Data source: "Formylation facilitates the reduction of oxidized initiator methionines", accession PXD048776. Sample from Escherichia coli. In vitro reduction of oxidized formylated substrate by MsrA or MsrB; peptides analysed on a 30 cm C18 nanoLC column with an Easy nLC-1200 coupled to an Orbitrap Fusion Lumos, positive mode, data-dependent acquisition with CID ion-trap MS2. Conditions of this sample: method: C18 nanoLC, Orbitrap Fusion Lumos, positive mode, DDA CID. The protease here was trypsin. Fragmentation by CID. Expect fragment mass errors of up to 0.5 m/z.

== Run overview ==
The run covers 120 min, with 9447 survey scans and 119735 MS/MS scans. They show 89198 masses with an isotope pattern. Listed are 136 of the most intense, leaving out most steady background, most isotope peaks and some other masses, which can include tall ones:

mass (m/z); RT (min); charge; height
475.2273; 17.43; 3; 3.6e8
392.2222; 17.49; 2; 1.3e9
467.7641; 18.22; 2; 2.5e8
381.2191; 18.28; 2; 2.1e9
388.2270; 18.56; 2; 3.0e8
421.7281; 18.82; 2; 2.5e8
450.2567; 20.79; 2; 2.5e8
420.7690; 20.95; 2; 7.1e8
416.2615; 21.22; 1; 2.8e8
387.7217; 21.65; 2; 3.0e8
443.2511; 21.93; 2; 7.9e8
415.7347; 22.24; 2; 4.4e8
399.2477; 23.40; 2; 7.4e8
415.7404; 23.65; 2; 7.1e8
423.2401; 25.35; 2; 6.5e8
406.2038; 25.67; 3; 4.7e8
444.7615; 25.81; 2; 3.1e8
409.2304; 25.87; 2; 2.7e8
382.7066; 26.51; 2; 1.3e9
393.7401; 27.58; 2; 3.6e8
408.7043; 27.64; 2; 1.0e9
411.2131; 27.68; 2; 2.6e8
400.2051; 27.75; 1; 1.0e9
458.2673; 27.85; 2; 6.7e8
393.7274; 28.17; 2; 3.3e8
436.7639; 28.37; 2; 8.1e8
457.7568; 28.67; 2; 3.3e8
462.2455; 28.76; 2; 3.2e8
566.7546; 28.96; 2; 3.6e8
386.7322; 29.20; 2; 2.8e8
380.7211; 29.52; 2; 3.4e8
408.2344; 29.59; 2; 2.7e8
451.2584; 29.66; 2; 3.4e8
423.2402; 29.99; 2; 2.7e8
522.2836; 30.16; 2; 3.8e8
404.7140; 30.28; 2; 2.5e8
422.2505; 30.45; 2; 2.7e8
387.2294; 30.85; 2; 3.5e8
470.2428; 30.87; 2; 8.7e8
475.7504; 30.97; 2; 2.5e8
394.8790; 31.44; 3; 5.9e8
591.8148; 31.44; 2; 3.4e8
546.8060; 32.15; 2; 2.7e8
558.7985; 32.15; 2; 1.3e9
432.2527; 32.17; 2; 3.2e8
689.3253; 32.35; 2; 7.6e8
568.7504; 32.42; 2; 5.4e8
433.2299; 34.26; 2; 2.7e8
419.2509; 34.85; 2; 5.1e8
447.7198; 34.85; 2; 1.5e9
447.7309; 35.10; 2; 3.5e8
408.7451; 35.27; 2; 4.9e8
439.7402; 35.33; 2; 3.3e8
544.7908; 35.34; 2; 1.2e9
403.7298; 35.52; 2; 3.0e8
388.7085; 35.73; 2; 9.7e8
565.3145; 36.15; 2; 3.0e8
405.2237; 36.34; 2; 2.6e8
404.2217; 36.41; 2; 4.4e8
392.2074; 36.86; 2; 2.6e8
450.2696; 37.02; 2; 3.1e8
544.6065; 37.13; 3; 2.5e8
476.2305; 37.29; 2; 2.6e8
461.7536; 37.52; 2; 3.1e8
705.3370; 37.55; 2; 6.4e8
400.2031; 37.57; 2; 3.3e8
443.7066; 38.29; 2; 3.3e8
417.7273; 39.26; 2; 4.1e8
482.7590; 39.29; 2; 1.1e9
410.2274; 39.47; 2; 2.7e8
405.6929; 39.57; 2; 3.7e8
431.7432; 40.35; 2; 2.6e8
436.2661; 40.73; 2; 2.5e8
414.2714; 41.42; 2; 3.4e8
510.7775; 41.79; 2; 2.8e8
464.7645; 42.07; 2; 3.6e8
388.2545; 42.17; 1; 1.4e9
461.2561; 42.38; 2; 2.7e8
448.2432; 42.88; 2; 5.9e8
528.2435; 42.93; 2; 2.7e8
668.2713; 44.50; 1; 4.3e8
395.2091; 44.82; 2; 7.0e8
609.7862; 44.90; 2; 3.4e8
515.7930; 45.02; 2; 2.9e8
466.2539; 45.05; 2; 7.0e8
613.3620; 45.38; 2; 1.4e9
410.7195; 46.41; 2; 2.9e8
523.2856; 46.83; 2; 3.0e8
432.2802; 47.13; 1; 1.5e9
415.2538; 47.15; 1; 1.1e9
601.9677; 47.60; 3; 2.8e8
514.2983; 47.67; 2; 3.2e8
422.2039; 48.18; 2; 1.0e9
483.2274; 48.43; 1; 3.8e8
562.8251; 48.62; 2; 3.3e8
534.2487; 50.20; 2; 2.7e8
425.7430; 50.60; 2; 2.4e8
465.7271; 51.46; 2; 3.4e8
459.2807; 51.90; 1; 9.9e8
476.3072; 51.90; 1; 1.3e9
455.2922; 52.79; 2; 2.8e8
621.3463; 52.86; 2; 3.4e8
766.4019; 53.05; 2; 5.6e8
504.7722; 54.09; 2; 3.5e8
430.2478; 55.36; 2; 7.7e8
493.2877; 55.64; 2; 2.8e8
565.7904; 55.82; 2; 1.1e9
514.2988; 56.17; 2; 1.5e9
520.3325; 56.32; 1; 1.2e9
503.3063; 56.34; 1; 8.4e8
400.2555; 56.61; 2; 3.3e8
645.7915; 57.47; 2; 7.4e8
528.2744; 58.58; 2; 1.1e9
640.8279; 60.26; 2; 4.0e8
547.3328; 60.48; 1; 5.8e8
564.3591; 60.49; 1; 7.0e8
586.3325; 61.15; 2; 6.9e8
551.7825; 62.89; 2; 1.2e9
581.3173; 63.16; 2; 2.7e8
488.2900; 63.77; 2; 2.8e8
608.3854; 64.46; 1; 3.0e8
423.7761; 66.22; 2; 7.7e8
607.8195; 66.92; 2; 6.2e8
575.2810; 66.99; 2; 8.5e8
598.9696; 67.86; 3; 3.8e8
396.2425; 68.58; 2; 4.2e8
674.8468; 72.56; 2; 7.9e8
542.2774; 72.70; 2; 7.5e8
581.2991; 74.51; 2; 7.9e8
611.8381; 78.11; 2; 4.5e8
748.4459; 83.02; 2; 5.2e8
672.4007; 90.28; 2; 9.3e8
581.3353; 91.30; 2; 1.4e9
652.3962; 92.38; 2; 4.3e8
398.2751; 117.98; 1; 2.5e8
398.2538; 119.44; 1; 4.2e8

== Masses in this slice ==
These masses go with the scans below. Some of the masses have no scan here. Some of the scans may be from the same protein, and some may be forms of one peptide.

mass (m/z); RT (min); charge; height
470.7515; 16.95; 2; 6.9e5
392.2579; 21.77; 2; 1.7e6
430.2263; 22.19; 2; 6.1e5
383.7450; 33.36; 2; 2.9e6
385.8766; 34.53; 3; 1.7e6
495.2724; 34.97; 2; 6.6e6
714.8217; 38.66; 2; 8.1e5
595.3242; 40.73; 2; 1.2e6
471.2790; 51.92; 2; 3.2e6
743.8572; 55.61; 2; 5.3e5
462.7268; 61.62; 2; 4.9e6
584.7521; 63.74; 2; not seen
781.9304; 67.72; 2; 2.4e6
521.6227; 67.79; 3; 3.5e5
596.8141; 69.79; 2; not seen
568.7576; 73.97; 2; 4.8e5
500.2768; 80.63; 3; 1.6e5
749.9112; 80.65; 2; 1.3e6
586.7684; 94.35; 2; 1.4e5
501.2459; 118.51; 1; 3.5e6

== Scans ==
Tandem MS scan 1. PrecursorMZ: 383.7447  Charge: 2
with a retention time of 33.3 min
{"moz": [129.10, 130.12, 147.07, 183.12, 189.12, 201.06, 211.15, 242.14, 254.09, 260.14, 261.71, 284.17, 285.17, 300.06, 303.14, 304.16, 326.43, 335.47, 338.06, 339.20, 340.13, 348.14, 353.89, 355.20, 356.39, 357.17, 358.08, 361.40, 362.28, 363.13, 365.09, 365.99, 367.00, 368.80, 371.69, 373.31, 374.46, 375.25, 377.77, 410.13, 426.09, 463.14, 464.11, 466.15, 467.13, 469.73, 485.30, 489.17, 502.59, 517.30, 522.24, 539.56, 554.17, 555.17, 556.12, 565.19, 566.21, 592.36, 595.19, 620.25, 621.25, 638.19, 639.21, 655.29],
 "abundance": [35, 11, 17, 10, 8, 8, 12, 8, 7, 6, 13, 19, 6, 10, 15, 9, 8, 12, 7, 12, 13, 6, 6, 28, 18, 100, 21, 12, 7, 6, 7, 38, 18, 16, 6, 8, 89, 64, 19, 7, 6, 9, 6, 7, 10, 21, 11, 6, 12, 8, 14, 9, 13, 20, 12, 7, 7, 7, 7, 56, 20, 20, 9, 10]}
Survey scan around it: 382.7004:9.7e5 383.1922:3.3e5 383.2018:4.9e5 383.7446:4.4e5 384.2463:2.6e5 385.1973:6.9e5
Ions assigned: y(1) +K = 147.07, y(2) +L = 260.14, y(3) +P = 357.17, y(4) +K = 485.30, y(6) +GI = 655.29, b(4) = 410.13, b(6) +PL = 620.25, y(1)-H2O = 129.10, y(2)-H2O = 242.14, y(3)-H2O = 339.20, y(3)-NH3 = 340.13, b(5)-H2O = 489.17, a(3) = 254.09, a(6) = 592.36, precursor-H2O 2+ = 374.46, y(3) iso1 = 358.08, b(6) iso1 = 621.25
Potential peptides:
1. [-17.0265]-QGIKPLK (0.99)

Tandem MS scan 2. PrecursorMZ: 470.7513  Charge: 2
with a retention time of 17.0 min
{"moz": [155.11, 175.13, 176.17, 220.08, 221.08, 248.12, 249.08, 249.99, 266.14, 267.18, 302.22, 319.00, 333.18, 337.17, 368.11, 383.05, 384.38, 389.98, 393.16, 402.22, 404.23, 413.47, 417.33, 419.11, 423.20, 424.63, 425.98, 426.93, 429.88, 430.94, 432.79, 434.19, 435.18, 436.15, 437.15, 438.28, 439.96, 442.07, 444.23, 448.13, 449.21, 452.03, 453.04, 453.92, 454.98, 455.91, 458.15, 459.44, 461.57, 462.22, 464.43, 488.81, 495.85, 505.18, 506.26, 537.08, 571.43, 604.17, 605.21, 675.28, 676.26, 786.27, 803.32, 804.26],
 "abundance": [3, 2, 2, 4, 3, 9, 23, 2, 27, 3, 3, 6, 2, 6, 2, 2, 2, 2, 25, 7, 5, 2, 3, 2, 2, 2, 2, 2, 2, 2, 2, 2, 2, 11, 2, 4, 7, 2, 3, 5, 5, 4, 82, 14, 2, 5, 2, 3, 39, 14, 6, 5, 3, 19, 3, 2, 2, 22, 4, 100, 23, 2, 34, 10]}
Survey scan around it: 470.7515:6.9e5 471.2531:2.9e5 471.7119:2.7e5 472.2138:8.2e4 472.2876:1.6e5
Ions assigned: y(4) = 404.23, y(5) +T = 505.18, y(6) +V = 604.17, y(7) +A = 675.28, y(8) +Q = 803.32, y(8) 2+ = 402.22, b(2) +HQ = 266.14, b(3) +A = 337.17, b(4) +V = 436.15, y(8)-NH3 = 786.27, y(8)-H2O 2+ = 393.16, b(2)-H2O = 248.12, b(2)-NH3 = 249.08, b(3)-H2O = 319.00, precursor-H2O 2+ = 461.57, b(4) iso1 = 437.15, y(5) iso1 = 506.26, y(6) iso1 = 605.21, y(7) iso1 = 676.26, y(8) iso1 = 804.26
Potential peptides:
1. HQAVTATGR (0.99)

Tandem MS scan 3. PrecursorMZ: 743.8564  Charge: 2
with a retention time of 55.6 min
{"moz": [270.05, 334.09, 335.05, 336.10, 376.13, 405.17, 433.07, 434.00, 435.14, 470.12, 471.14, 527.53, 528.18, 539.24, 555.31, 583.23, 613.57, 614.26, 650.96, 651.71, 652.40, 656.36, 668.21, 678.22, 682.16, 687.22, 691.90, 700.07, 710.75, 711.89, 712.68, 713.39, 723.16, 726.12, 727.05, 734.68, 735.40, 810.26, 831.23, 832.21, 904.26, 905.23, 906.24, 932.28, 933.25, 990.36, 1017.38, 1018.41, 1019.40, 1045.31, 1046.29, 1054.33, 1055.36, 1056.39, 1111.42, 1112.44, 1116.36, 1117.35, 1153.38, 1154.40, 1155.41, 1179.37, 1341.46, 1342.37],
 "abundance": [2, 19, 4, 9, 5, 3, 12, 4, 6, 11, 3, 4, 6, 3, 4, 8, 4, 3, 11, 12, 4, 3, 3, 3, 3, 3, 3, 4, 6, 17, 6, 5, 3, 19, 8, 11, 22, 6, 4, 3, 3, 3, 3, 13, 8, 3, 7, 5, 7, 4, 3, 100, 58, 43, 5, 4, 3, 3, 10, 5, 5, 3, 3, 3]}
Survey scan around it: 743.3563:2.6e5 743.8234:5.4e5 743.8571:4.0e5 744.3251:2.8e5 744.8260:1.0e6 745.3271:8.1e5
Ions assigned: y(3) +TQK = 376.13, y(4) +Y = 539.24, y(5) +E = 668.21, y(6) +M[+31.9898] = 831.23, y(7) +T = 932.28, y(11) 2+ = 651.71, b(6) = 555.31, b(7) +T = 656.36, b(10) +M[+31.9898]EY = 1111.42, precursor-H2O 2+ = 734.68, y(7) iso1 = 933.25, b(10) iso1 = 1112.44
Potential peptides:
1. LAADALTM[+31.9898]EYTQK (0.40)

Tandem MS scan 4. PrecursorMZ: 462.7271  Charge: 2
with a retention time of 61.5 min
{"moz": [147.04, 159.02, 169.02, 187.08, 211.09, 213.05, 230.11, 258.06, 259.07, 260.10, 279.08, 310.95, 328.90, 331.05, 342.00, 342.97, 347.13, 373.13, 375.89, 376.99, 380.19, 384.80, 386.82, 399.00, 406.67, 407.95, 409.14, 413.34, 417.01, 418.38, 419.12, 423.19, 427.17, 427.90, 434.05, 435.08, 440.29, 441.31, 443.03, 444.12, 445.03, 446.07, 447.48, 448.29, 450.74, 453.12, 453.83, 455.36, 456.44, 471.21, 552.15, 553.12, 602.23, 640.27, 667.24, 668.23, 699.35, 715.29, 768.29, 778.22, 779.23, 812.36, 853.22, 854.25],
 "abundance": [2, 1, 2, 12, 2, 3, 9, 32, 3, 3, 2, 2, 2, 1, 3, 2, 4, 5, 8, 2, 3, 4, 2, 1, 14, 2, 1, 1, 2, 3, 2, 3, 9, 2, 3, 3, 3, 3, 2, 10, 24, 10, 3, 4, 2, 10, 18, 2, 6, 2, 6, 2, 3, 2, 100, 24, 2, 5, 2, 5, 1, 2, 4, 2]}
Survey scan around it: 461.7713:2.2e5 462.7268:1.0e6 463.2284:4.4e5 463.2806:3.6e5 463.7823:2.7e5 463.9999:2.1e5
Ions assigned: y(1) +K = 147.04, y(2) +L = 260.10, y(3) +Y = 423.19, y(4) +E = 552.15, y(5) +D = 667.24, y(6) 2+ +W = 427.17, b(2) +AW = 258.06, b(3) +D = 373.13, b(6) +EYL = 778.22, a(2) = 230.11, precursor-H2O 2+ = 453.83, y(4) iso1 = 553.12, y(5) iso1 = 668.23, b(6) iso1 = 779.23
Potential peptides:
1. AWDEYLK (0.99)

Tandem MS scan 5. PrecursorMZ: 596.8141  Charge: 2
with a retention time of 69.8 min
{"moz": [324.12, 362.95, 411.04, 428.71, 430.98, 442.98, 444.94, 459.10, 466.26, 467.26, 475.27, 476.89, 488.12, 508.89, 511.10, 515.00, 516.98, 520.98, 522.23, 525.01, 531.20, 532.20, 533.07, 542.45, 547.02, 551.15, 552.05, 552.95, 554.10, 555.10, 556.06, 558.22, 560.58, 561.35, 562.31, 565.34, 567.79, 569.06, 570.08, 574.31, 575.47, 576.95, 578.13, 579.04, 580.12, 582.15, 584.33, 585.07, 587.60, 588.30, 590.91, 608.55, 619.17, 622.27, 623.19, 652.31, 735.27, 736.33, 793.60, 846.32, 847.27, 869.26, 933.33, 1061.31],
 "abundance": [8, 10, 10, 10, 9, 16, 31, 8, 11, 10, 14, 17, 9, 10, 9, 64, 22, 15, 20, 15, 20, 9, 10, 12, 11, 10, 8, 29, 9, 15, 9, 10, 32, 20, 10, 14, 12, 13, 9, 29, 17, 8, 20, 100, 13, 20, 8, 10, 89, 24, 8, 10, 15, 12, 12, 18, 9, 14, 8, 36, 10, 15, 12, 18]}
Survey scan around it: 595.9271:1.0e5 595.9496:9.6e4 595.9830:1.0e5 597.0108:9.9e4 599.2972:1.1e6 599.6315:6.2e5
Ions assigned: y(5) = 475.27, y(6) +G = 532.20, y(7) +S = 619.17, y(9) +SY = 869.26, b(3) +LPI = 324.12, b(4) +S = 411.04, b(5) +Y = 574.31, b(9) = 846.32, b(10) +S = 933.33, precursor-H2O 2+ = 587.60, b(9) iso1 = 847.27
Potential peptides:
1. LPISYSGGASQL (0.99)

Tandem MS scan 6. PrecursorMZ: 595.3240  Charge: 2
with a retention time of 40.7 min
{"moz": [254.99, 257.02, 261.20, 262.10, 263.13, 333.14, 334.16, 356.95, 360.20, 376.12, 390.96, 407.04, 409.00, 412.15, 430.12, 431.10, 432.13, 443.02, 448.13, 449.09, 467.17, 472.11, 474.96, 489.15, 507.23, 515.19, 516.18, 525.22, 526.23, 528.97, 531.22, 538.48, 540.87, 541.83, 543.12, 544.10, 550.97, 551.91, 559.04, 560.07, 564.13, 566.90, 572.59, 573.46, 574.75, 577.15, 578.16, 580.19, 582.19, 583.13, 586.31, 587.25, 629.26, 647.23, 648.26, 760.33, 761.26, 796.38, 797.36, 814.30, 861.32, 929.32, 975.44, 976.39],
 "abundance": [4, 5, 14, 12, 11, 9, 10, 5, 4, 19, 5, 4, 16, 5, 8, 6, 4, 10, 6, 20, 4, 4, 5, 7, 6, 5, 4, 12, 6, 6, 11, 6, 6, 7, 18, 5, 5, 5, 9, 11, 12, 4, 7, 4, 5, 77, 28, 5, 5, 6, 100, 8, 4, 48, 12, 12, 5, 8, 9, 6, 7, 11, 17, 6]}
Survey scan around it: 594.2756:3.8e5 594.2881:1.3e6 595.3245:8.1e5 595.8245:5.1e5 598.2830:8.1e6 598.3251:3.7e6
Ions assigned: y(2) +NK = 261.20, y(3) +N[+0.9840] = 376.12, y(4) +I = 489.15, y(6) +GT = 647.23, y(7) +L = 760.33, y(8) +T = 861.32, y(9) +N = 975.44, b(4) = 430.12, b(5) +L = 543.12, b(8) +GTI = 814.30, b(9) +N[+0.9840] = 929.32, y(4)-NH3 = 472.11, y(6)-H2O = 629.26, b(4)-H2O = 412.15, b(5)-H2O = 525.22, b(6)-H2O = 582.19, b(6)-NH3 = 583.13, b(8)-H2O = 796.38, b(8)-NH3 = 797.36, a(5) = 515.19, precursor-H2O 2+ = 586.31, b(5) iso1 = 544.10, y(6) iso1 = 648.26, y(7) iso1 = 761.26, y(9) iso1 = 976.39
Potential peptides:
1. LTNTLGTIN[+0.9840]NK (0.85)
2. LTNTLGTINN[+0.9840]K (0.10)
The peaks do not settle the modification site.

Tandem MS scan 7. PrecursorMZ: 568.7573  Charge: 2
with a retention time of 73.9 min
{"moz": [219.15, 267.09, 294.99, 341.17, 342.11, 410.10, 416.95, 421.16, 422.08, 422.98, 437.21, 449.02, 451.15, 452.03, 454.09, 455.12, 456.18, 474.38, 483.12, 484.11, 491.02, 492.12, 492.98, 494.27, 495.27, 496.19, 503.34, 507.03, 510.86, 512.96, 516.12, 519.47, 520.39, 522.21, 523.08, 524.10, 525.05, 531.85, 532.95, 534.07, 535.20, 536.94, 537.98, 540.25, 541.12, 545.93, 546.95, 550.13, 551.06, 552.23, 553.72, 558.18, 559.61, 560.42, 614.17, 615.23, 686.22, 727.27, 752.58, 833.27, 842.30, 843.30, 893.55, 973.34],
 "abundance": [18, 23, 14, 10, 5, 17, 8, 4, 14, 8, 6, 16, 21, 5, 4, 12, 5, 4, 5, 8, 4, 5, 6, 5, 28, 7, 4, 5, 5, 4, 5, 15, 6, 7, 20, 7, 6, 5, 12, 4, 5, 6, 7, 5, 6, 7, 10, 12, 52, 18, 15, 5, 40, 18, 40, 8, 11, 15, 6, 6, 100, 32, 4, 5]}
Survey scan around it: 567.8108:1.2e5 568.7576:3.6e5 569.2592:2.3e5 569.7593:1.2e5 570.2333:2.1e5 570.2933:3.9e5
Ions assigned: y(3) +FER = 451.15, y(4) +Y = 614.17, y(5) +L = 727.27, y(6) +D = 842.30, y(6) 2+ = 422.08, y(7) +M = 973.34, b(2) +YM = 294.99, b(3) +D = 410.10, b(4) +L = 523.08, b(5) +Y = 686.22, b(6) +F = 833.27, a(2) = 267.09, precursor-H2O 2+ = 559.61, y(3) iso1 = 452.03, b(4) iso1 = 524.10, y(4) iso1 = 615.23, y(6) iso1 = 843.30
Potential peptides:
1. YMDLYFER (0.99)

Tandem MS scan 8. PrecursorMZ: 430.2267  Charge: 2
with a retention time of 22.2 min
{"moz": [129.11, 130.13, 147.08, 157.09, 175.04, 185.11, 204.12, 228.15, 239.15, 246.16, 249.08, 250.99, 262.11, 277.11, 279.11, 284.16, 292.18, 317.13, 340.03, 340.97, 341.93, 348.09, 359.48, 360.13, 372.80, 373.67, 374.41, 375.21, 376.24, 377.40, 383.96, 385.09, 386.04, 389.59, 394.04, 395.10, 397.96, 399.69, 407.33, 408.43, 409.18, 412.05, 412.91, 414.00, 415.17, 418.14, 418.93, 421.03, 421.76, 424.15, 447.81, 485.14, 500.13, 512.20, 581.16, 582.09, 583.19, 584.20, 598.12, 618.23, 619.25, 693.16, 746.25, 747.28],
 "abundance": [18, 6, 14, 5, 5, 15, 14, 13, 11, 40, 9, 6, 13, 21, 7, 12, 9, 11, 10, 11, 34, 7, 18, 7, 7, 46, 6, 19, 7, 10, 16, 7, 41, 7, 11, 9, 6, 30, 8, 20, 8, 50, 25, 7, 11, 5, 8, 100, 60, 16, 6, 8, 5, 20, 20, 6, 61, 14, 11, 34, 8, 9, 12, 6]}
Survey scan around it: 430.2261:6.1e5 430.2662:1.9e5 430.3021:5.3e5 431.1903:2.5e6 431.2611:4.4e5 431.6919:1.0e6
Ions assigned: y(1) +R = 175.04, y(2) +S = 262.11, y(3) +L = 375.21, y(4) +H = 512.20, y(5) +A = 583.19, y(5) 2+ = 292.18, y(6) +M[+31.9898] = 746.25, y(6) 2+ = 373.67, b(2) +IM[+31.9898] = 277.11, b(3) +A = 348.09, b(4) +H = 485.14, b(5) +L = 598.12, y(1)-H2O = 157.09, a(2) = 249.08, precursor-H2O 2+ = 421.03, y(3) iso1 = 376.24, y(5) iso1 = 584.20, y(6) iso1 = 747.28
Potential peptides:
1. IM[+31.9898]AHLSR (0.90)

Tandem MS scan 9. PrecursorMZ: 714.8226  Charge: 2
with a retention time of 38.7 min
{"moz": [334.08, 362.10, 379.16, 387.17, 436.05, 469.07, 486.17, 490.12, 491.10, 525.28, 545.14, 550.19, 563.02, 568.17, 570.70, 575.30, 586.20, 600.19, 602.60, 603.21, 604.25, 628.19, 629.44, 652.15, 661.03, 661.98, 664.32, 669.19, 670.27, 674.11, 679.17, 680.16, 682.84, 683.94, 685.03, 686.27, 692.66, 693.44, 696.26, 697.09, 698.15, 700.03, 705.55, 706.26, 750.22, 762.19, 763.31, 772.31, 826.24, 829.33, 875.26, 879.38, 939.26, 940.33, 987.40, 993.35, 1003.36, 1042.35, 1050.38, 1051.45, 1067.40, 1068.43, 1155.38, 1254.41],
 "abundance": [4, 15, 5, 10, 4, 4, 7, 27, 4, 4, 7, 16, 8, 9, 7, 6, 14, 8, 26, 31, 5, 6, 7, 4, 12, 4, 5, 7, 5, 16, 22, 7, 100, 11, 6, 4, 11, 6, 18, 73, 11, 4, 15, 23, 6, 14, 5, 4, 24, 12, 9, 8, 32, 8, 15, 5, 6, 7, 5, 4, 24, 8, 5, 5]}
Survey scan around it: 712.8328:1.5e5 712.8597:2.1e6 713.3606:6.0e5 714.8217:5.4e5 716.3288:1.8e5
Ions assigned: y(3) +C[+57.0215]TR = 436.05, y(4) +N = 550.19, y(5) +E = 679.17, y(6) +M[+15.9949] = 826.24, y(7) +L = 939.26, y(8) +Q = 1067.40, y(9) 2+ +H = 602.60, b(3) +[-17.0265]-QIH = 362.10, b(4) +Q = 490.12, b(5) +L = 603.21, b(6) +M[+15.9949] = 750.22, b(7) +E = 879.38, b(8) +N = 993.35, b(10) +C[+57.0215]T = 1254.41, y(8)-NH3 = 1050.38, b(5)-NH3 = 586.20, a(3) = 334.08, a(5) = 575.30, precursor-H2O 2+ = 705.55, b(4) iso1 = 491.10, b(5) iso1 = 604.25, y(5) iso1 = 680.16, y(7) iso1 = 940.33, y(8)-NH3 iso1 = 1051.45, y(8) iso1 = 1068.43
Potential peptides:
1. [-17.0265]-QIHQLM[+15.9949]ENC[+57.0215]TR (0.99)

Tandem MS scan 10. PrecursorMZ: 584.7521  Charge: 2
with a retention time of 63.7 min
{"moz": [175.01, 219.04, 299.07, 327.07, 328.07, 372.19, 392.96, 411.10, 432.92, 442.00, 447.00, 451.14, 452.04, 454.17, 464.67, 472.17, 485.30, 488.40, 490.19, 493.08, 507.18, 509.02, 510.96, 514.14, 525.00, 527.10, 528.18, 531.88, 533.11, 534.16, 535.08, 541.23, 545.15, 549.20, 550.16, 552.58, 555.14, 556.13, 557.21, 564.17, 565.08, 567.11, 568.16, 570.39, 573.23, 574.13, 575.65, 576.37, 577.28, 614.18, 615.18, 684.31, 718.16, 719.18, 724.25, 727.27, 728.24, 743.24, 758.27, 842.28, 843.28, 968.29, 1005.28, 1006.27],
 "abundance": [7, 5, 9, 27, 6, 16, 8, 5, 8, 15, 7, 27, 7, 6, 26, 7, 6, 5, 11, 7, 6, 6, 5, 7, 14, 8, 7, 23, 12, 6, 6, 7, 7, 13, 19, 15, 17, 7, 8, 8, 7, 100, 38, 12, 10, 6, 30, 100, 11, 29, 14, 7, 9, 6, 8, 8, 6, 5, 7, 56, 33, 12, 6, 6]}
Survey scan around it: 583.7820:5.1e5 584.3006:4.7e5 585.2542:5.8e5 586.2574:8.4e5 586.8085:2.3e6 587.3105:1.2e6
Compared with scan 7, the neutral mass is about 31.99 Da heavier. The peaks in common include that scan's y(3), y(4), y(5) and y(6). Moved by the same mass: scan 7's b(2) to 327.07, b(3) to 442.00, b(4) to 555.14, b(5) to 718.16, y(7) to 1005.28.
Ions assigned: y(1) +R = 175.01, y(3) +FE = 451.14, y(4) +Y = 614.18, y(5) +L = 727.27, y(6) +D = 842.28, y(7) +M[+31.9898] = 1005.28, b(2) +YM[+31.9898] = 327.07, b(3) +D = 442.00, b(4) +L = 555.14, b(5) +Y = 718.16, a(2) = 299.07, a(4) = 527.10, precursor-H2O 2+ = 575.65, y(3) iso1 = 452.04, b(4) iso1 = 556.13, y(4) iso1 = 615.18, y(6) iso1 = 843.28
Potential peptides:
1. YM[+31.9898]DLYFER (0.90)

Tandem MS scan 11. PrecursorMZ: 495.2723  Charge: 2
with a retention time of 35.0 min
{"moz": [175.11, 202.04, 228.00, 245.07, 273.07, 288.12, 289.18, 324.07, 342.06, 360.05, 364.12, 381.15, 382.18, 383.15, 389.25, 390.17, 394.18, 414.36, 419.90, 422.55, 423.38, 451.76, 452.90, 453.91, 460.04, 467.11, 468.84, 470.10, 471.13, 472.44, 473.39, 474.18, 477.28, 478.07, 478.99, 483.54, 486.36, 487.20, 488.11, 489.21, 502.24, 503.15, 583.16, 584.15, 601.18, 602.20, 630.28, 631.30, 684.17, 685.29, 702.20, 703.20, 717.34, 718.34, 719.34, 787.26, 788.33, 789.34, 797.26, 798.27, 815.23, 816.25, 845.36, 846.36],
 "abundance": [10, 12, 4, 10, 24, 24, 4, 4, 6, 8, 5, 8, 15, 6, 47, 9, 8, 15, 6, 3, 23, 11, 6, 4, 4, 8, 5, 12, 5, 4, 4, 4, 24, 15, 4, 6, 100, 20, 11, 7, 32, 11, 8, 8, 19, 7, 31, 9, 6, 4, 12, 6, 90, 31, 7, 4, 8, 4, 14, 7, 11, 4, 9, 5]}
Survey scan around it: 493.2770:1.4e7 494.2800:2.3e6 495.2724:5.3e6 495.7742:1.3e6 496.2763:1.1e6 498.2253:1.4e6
Ions assigned: y(1) +R = 175.11, y(2) +I = 288.12, y(3) +T = 389.25, y(4) +L = 502.24, y(5) +Q = 630.28, y(6) +S = 717.34, y(7) +A = 788.33, y(8) +G = 845.36, y(8) 2+ = 423.38, y(9) 2+ +G = 451.76, b(3) +SGG = 202.04, b(4) +A = 273.07, b(5) +S = 360.05, b(7) +QL = 601.18, b(8) +T = 702.20, b(9) +I = 815.23, b(5)-H2O = 342.06, b(6)-H2O = 470.10, b(7)-H2O = 583.16, b(7)-NH3 = 584.15, b(8)-H2O = 684.17, b(9)-H2O = 797.26, a(4) = 245.07, precursor-H2O 2+ = 486.36, y(3) iso1 = 390.17, y(4) iso1 = 503.15, b(7) iso1 = 602.20, y(5) iso1 = 631.30, b(8) iso1 = 703.20, y(6) iso1 = 718.34, y(7) iso1 = 789.34, b(9) iso1 = 816.25, y(8) iso1 = 846.36
Potential peptides:
1. SGGASQLTIR (0.99)

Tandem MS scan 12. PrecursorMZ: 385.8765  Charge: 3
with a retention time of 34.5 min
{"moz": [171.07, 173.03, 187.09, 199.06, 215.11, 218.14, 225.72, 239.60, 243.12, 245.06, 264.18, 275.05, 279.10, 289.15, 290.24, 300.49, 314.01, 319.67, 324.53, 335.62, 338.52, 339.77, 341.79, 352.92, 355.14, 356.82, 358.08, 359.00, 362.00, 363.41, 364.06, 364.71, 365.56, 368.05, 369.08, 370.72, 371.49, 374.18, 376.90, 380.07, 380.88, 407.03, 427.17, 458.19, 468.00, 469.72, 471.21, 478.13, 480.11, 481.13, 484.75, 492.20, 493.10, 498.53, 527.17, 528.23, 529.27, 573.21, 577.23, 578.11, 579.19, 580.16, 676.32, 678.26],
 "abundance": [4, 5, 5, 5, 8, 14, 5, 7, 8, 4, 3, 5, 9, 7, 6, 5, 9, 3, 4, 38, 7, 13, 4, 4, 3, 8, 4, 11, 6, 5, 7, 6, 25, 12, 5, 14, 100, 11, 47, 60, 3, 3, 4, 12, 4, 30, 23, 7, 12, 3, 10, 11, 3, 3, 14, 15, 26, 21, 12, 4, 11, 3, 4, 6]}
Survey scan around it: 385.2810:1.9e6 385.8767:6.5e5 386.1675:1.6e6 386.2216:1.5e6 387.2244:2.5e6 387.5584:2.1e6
Ions assigned: y(2) +AK = 218.14, y(4) +FD = 480.11, y(5) +V = 579.19, y(6) +V = 678.26, y(6) 2+ = 339.77, b(2) +PT = 199.06, b(4) +HA = 407.03, b(5) +A = 478.13, b(6) +V = 577.23, b(7) +V = 676.32, b(9) 2+ +FD = 469.72, a(2) = 171.07, precursor-H2O 3+ = 380.07, y(4) iso1 = 481.13, b(6) iso1 = 578.11, y(5) iso1 = 580.16
Potential peptides:
1. PTHAAVVFDAK (0.95)

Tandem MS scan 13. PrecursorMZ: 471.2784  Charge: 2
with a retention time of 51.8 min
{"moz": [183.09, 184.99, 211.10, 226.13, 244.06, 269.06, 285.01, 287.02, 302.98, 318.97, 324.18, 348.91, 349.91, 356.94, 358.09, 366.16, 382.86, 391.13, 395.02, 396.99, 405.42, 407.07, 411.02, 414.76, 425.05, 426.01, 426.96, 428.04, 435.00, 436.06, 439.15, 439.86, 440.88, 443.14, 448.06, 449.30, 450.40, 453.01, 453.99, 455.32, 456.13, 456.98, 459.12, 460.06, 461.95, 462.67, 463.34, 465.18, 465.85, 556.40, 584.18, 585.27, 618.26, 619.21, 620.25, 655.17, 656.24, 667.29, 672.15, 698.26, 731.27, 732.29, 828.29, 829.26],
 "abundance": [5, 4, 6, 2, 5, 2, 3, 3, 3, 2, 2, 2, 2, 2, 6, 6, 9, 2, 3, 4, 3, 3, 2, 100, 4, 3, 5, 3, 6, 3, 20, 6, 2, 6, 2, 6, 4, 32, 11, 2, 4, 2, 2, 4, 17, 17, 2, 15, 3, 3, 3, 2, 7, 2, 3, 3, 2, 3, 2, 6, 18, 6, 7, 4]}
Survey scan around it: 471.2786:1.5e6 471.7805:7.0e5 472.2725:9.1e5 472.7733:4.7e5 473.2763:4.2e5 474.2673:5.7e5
Ions assigned: y(2) +PK = 244.06, y(3) +N = 358.09, y(5) +M[+15.9949]I = 618.26, y(6) +L = 731.27, y(7) +P = 828.29, y(7) 2+ = 414.76, b(2) +LP = 211.10, b(3) +L = 324.18, b(5) +M[+15.9949]I = 584.18, b(6) +N = 698.26, b(4)-H2O = 453.01, a(2) = 183.09, precursor-H2O 2+ = 461.95, b(4)-H2O iso1 = 453.99, y(5) iso1 = 619.21, y(6) iso1 = 732.29, y(7) iso1 = 829.26
Potential peptides:
1. LPLM[+15.9949]INPK (0.95)

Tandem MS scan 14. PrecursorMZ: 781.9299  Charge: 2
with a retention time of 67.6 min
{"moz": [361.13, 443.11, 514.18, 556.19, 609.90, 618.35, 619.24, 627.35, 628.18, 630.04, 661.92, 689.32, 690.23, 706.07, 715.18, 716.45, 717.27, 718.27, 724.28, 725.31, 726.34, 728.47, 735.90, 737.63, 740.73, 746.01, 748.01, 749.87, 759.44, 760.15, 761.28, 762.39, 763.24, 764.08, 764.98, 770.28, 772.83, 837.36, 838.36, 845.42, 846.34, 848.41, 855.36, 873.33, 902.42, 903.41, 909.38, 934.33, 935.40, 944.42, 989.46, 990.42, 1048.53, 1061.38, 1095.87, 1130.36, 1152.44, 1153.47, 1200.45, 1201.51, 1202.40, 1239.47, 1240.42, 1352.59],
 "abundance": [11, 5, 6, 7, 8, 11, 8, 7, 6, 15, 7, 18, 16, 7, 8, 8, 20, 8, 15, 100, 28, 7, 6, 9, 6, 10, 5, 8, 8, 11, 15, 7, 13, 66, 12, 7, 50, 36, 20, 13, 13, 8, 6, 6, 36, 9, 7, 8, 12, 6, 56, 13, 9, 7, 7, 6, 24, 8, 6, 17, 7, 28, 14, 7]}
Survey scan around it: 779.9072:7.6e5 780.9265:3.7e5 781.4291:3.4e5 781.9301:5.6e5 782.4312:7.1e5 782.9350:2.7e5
Relative to scan 5, this peptide measures about 370.23 Da heavier. Recurring here: scan 5's b(9). Shifted by that mass: scan 5's y(5) to 845.42 (y(8) here), y(6) to 902.42 (y(9) here), y(7) to 989.46 (y(10) here), y(9) to 1239.47 (y(12) here).
Ions assigned: y(6) = 717.27, y(8) +GA = 845.42, y(9) +G = 902.42, y(10) +S = 989.46, y(11) +Y = 1152.44, y(12) +S = 1239.47, y(13) +I = 1352.59, y(14) 2+ +P = 725.31, b(7) = 718.27, b(9) +GA = 846.34, b(11) +SQ = 1061.38, y(7)-H2O = 770.28, b(5)-H2O = 556.19, precursor-H2O 2+ = 772.83, y(9) iso1 = 903.41, y(10) iso1 = 990.42, y(11) iso1 = 1153.47, y(12) iso1 = 1240.42
Potential peptides:
1. LPISYSGGASQLTIR (0.99)

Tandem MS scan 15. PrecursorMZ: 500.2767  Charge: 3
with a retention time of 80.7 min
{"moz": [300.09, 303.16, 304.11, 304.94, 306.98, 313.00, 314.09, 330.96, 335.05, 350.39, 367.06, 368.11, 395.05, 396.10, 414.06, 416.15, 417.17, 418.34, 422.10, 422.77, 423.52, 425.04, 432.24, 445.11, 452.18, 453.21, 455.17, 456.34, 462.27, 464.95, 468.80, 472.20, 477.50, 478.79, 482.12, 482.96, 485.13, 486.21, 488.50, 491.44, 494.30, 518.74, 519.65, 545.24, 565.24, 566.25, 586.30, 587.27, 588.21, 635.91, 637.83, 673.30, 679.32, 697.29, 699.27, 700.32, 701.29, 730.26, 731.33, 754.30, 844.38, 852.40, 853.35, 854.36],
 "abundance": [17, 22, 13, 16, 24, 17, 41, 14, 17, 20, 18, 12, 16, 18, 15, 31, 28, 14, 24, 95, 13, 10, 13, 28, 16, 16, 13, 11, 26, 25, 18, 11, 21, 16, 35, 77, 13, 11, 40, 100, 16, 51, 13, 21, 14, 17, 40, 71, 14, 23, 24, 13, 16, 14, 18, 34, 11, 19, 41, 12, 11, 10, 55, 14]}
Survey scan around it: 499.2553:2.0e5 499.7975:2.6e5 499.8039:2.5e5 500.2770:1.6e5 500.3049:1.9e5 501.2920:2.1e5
Ions assigned: y(4) = 432.24, y(5) +L = 545.24, y(6) +Q = 673.30, y(8) 2+ +SY = 462.27, y(9) 2+ +L = 518.74, y(11) 2+ +AY = 635.91, b(3) +EVA = 300.09
Potential peptides:
1. EVAYLSYQLATIK (0.90)

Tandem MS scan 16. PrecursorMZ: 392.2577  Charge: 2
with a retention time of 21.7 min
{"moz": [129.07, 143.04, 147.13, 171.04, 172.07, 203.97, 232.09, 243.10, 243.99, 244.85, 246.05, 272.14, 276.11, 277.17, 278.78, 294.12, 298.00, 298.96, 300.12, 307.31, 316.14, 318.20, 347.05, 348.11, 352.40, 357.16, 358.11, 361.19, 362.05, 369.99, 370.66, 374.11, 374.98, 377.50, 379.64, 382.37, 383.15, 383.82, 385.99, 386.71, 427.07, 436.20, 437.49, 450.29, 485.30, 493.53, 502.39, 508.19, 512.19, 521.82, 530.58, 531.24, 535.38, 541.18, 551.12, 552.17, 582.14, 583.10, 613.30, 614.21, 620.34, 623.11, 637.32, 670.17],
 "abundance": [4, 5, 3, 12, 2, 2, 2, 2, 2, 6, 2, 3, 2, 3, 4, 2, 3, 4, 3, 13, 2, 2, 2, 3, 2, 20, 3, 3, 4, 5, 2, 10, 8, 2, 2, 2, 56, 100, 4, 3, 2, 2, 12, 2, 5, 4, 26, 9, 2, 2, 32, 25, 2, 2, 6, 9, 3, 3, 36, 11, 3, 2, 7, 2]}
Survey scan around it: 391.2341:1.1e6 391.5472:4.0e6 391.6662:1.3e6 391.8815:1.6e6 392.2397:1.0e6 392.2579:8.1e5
Relative to scan 1, this peptide measures about 17.03 Da heavier. The peaks in common include that scan's y(1), y(3) and y(4). Shifted by that mass: scan 1's b(6) to 637.32.
Ions assigned: y(1) +K = 147.13, y(3) +PL = 357.16, y(4) +K = 485.30, b(3) +QGI = 298.96, b(6) +KPL = 637.32, y(1)-H2O = 129.07, b(6)-NH3 = 620.34, precursor-H2O 2+ = 383.15, y(3) iso1 = 358.11
Potential peptides:
1. QGIKPLK (0.75)

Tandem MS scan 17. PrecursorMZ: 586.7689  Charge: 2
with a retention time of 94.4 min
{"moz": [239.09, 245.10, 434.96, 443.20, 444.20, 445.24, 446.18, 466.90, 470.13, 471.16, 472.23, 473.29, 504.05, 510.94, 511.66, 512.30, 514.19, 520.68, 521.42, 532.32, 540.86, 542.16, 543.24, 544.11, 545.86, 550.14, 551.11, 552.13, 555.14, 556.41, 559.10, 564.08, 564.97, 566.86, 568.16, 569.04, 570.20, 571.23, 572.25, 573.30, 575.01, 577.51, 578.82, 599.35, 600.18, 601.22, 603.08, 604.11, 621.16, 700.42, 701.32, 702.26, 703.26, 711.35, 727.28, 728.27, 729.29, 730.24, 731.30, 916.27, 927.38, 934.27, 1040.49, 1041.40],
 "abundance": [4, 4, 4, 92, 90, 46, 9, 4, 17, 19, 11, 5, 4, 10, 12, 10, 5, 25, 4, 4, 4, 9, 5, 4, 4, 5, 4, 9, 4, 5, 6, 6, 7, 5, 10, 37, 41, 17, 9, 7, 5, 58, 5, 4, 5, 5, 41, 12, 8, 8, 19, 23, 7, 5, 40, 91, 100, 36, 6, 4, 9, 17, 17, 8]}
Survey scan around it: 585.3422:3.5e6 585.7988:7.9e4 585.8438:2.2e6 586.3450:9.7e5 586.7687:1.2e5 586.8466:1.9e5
Ions assigned: y(2) +GY = 239.09, y(4) +GF = 443.20, y(5) +C[+57.0215] = 603.08, y(6) +V = 702.26, b(4) = 471.16, b(5) +V = 570.20, b(8) +C[+57.0215]GF = 934.27, b(5)-H2O = 552.13, b(8)-H2O = 916.27, precursor-H2O 2+ = 577.51, b(5) iso1 = 571.23, y(5) iso1 = 604.11, y(6) iso1 = 703.26
Potential peptides:
1. EILDVC[+57.0215]GFGY (0.25)

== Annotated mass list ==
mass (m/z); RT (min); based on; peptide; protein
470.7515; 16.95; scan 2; HQAVTATGR; polA
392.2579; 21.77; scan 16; QGIKPLK (uncertain); polA, if the peptide is right
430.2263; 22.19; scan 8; IM[+31.9898]AHLSR; polA
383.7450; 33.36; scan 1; [-17.0265]-QGIKPLK; polA
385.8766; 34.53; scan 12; PTHAAVVFDAK; polA
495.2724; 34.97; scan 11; SGGASQLTIR; ygfK
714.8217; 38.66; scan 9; [-17.0265]-QIHQLM[+15.9949]ENC[+57.0215]TR; polA
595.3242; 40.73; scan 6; LTNTLGTIN[+0.9840]NK (site uncertain); ygfK
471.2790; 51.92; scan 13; LPLM[+15.9949]INPK; polA
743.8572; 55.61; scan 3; LAADALTM[+31.9898]EYTQK (only a guess); ygfK, if the peptide is right
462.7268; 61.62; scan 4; AWDEYLK; ygfK
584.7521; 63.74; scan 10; YM[+31.9898]DLYFER; polA
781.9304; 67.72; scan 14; LPISYSGGASQLTIR; ygfK
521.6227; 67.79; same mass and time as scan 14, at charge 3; LPISYSGGASQLTIR; ygfK
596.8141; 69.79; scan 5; LPISYSGGASQL; ygfK
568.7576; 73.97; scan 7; YMDLYFER; polA
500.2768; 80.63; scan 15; EVAYLSYQLATIK; polA
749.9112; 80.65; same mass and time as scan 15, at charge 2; EVAYLSYQLATIK; polA
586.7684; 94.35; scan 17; EILDVC[+57.0215]GFGY (only a guess); ygfK, if the peptide is right
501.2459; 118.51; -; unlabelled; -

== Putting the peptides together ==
- Scans 1, 2, 7, 8, 9, 10, 12, 13 and 15: 8 peptides of DNA polymerase I (polA, P00582). These scans cover residues 55-65, 241-253, 594-600, 644-651, 660-668, 713-719, 787-794 and 899-909 of its 928 residues. Scan 16 may belong here too.
- Scans 4, 5, 6, 11 and 14: 5 peptides of Putative oxidoreductase YgfK (ygfK, Q46811). These scans cover residues 118-124, 315-325 and 359-373 of its 1032 residues. Scans 3 and 17 may belong here too.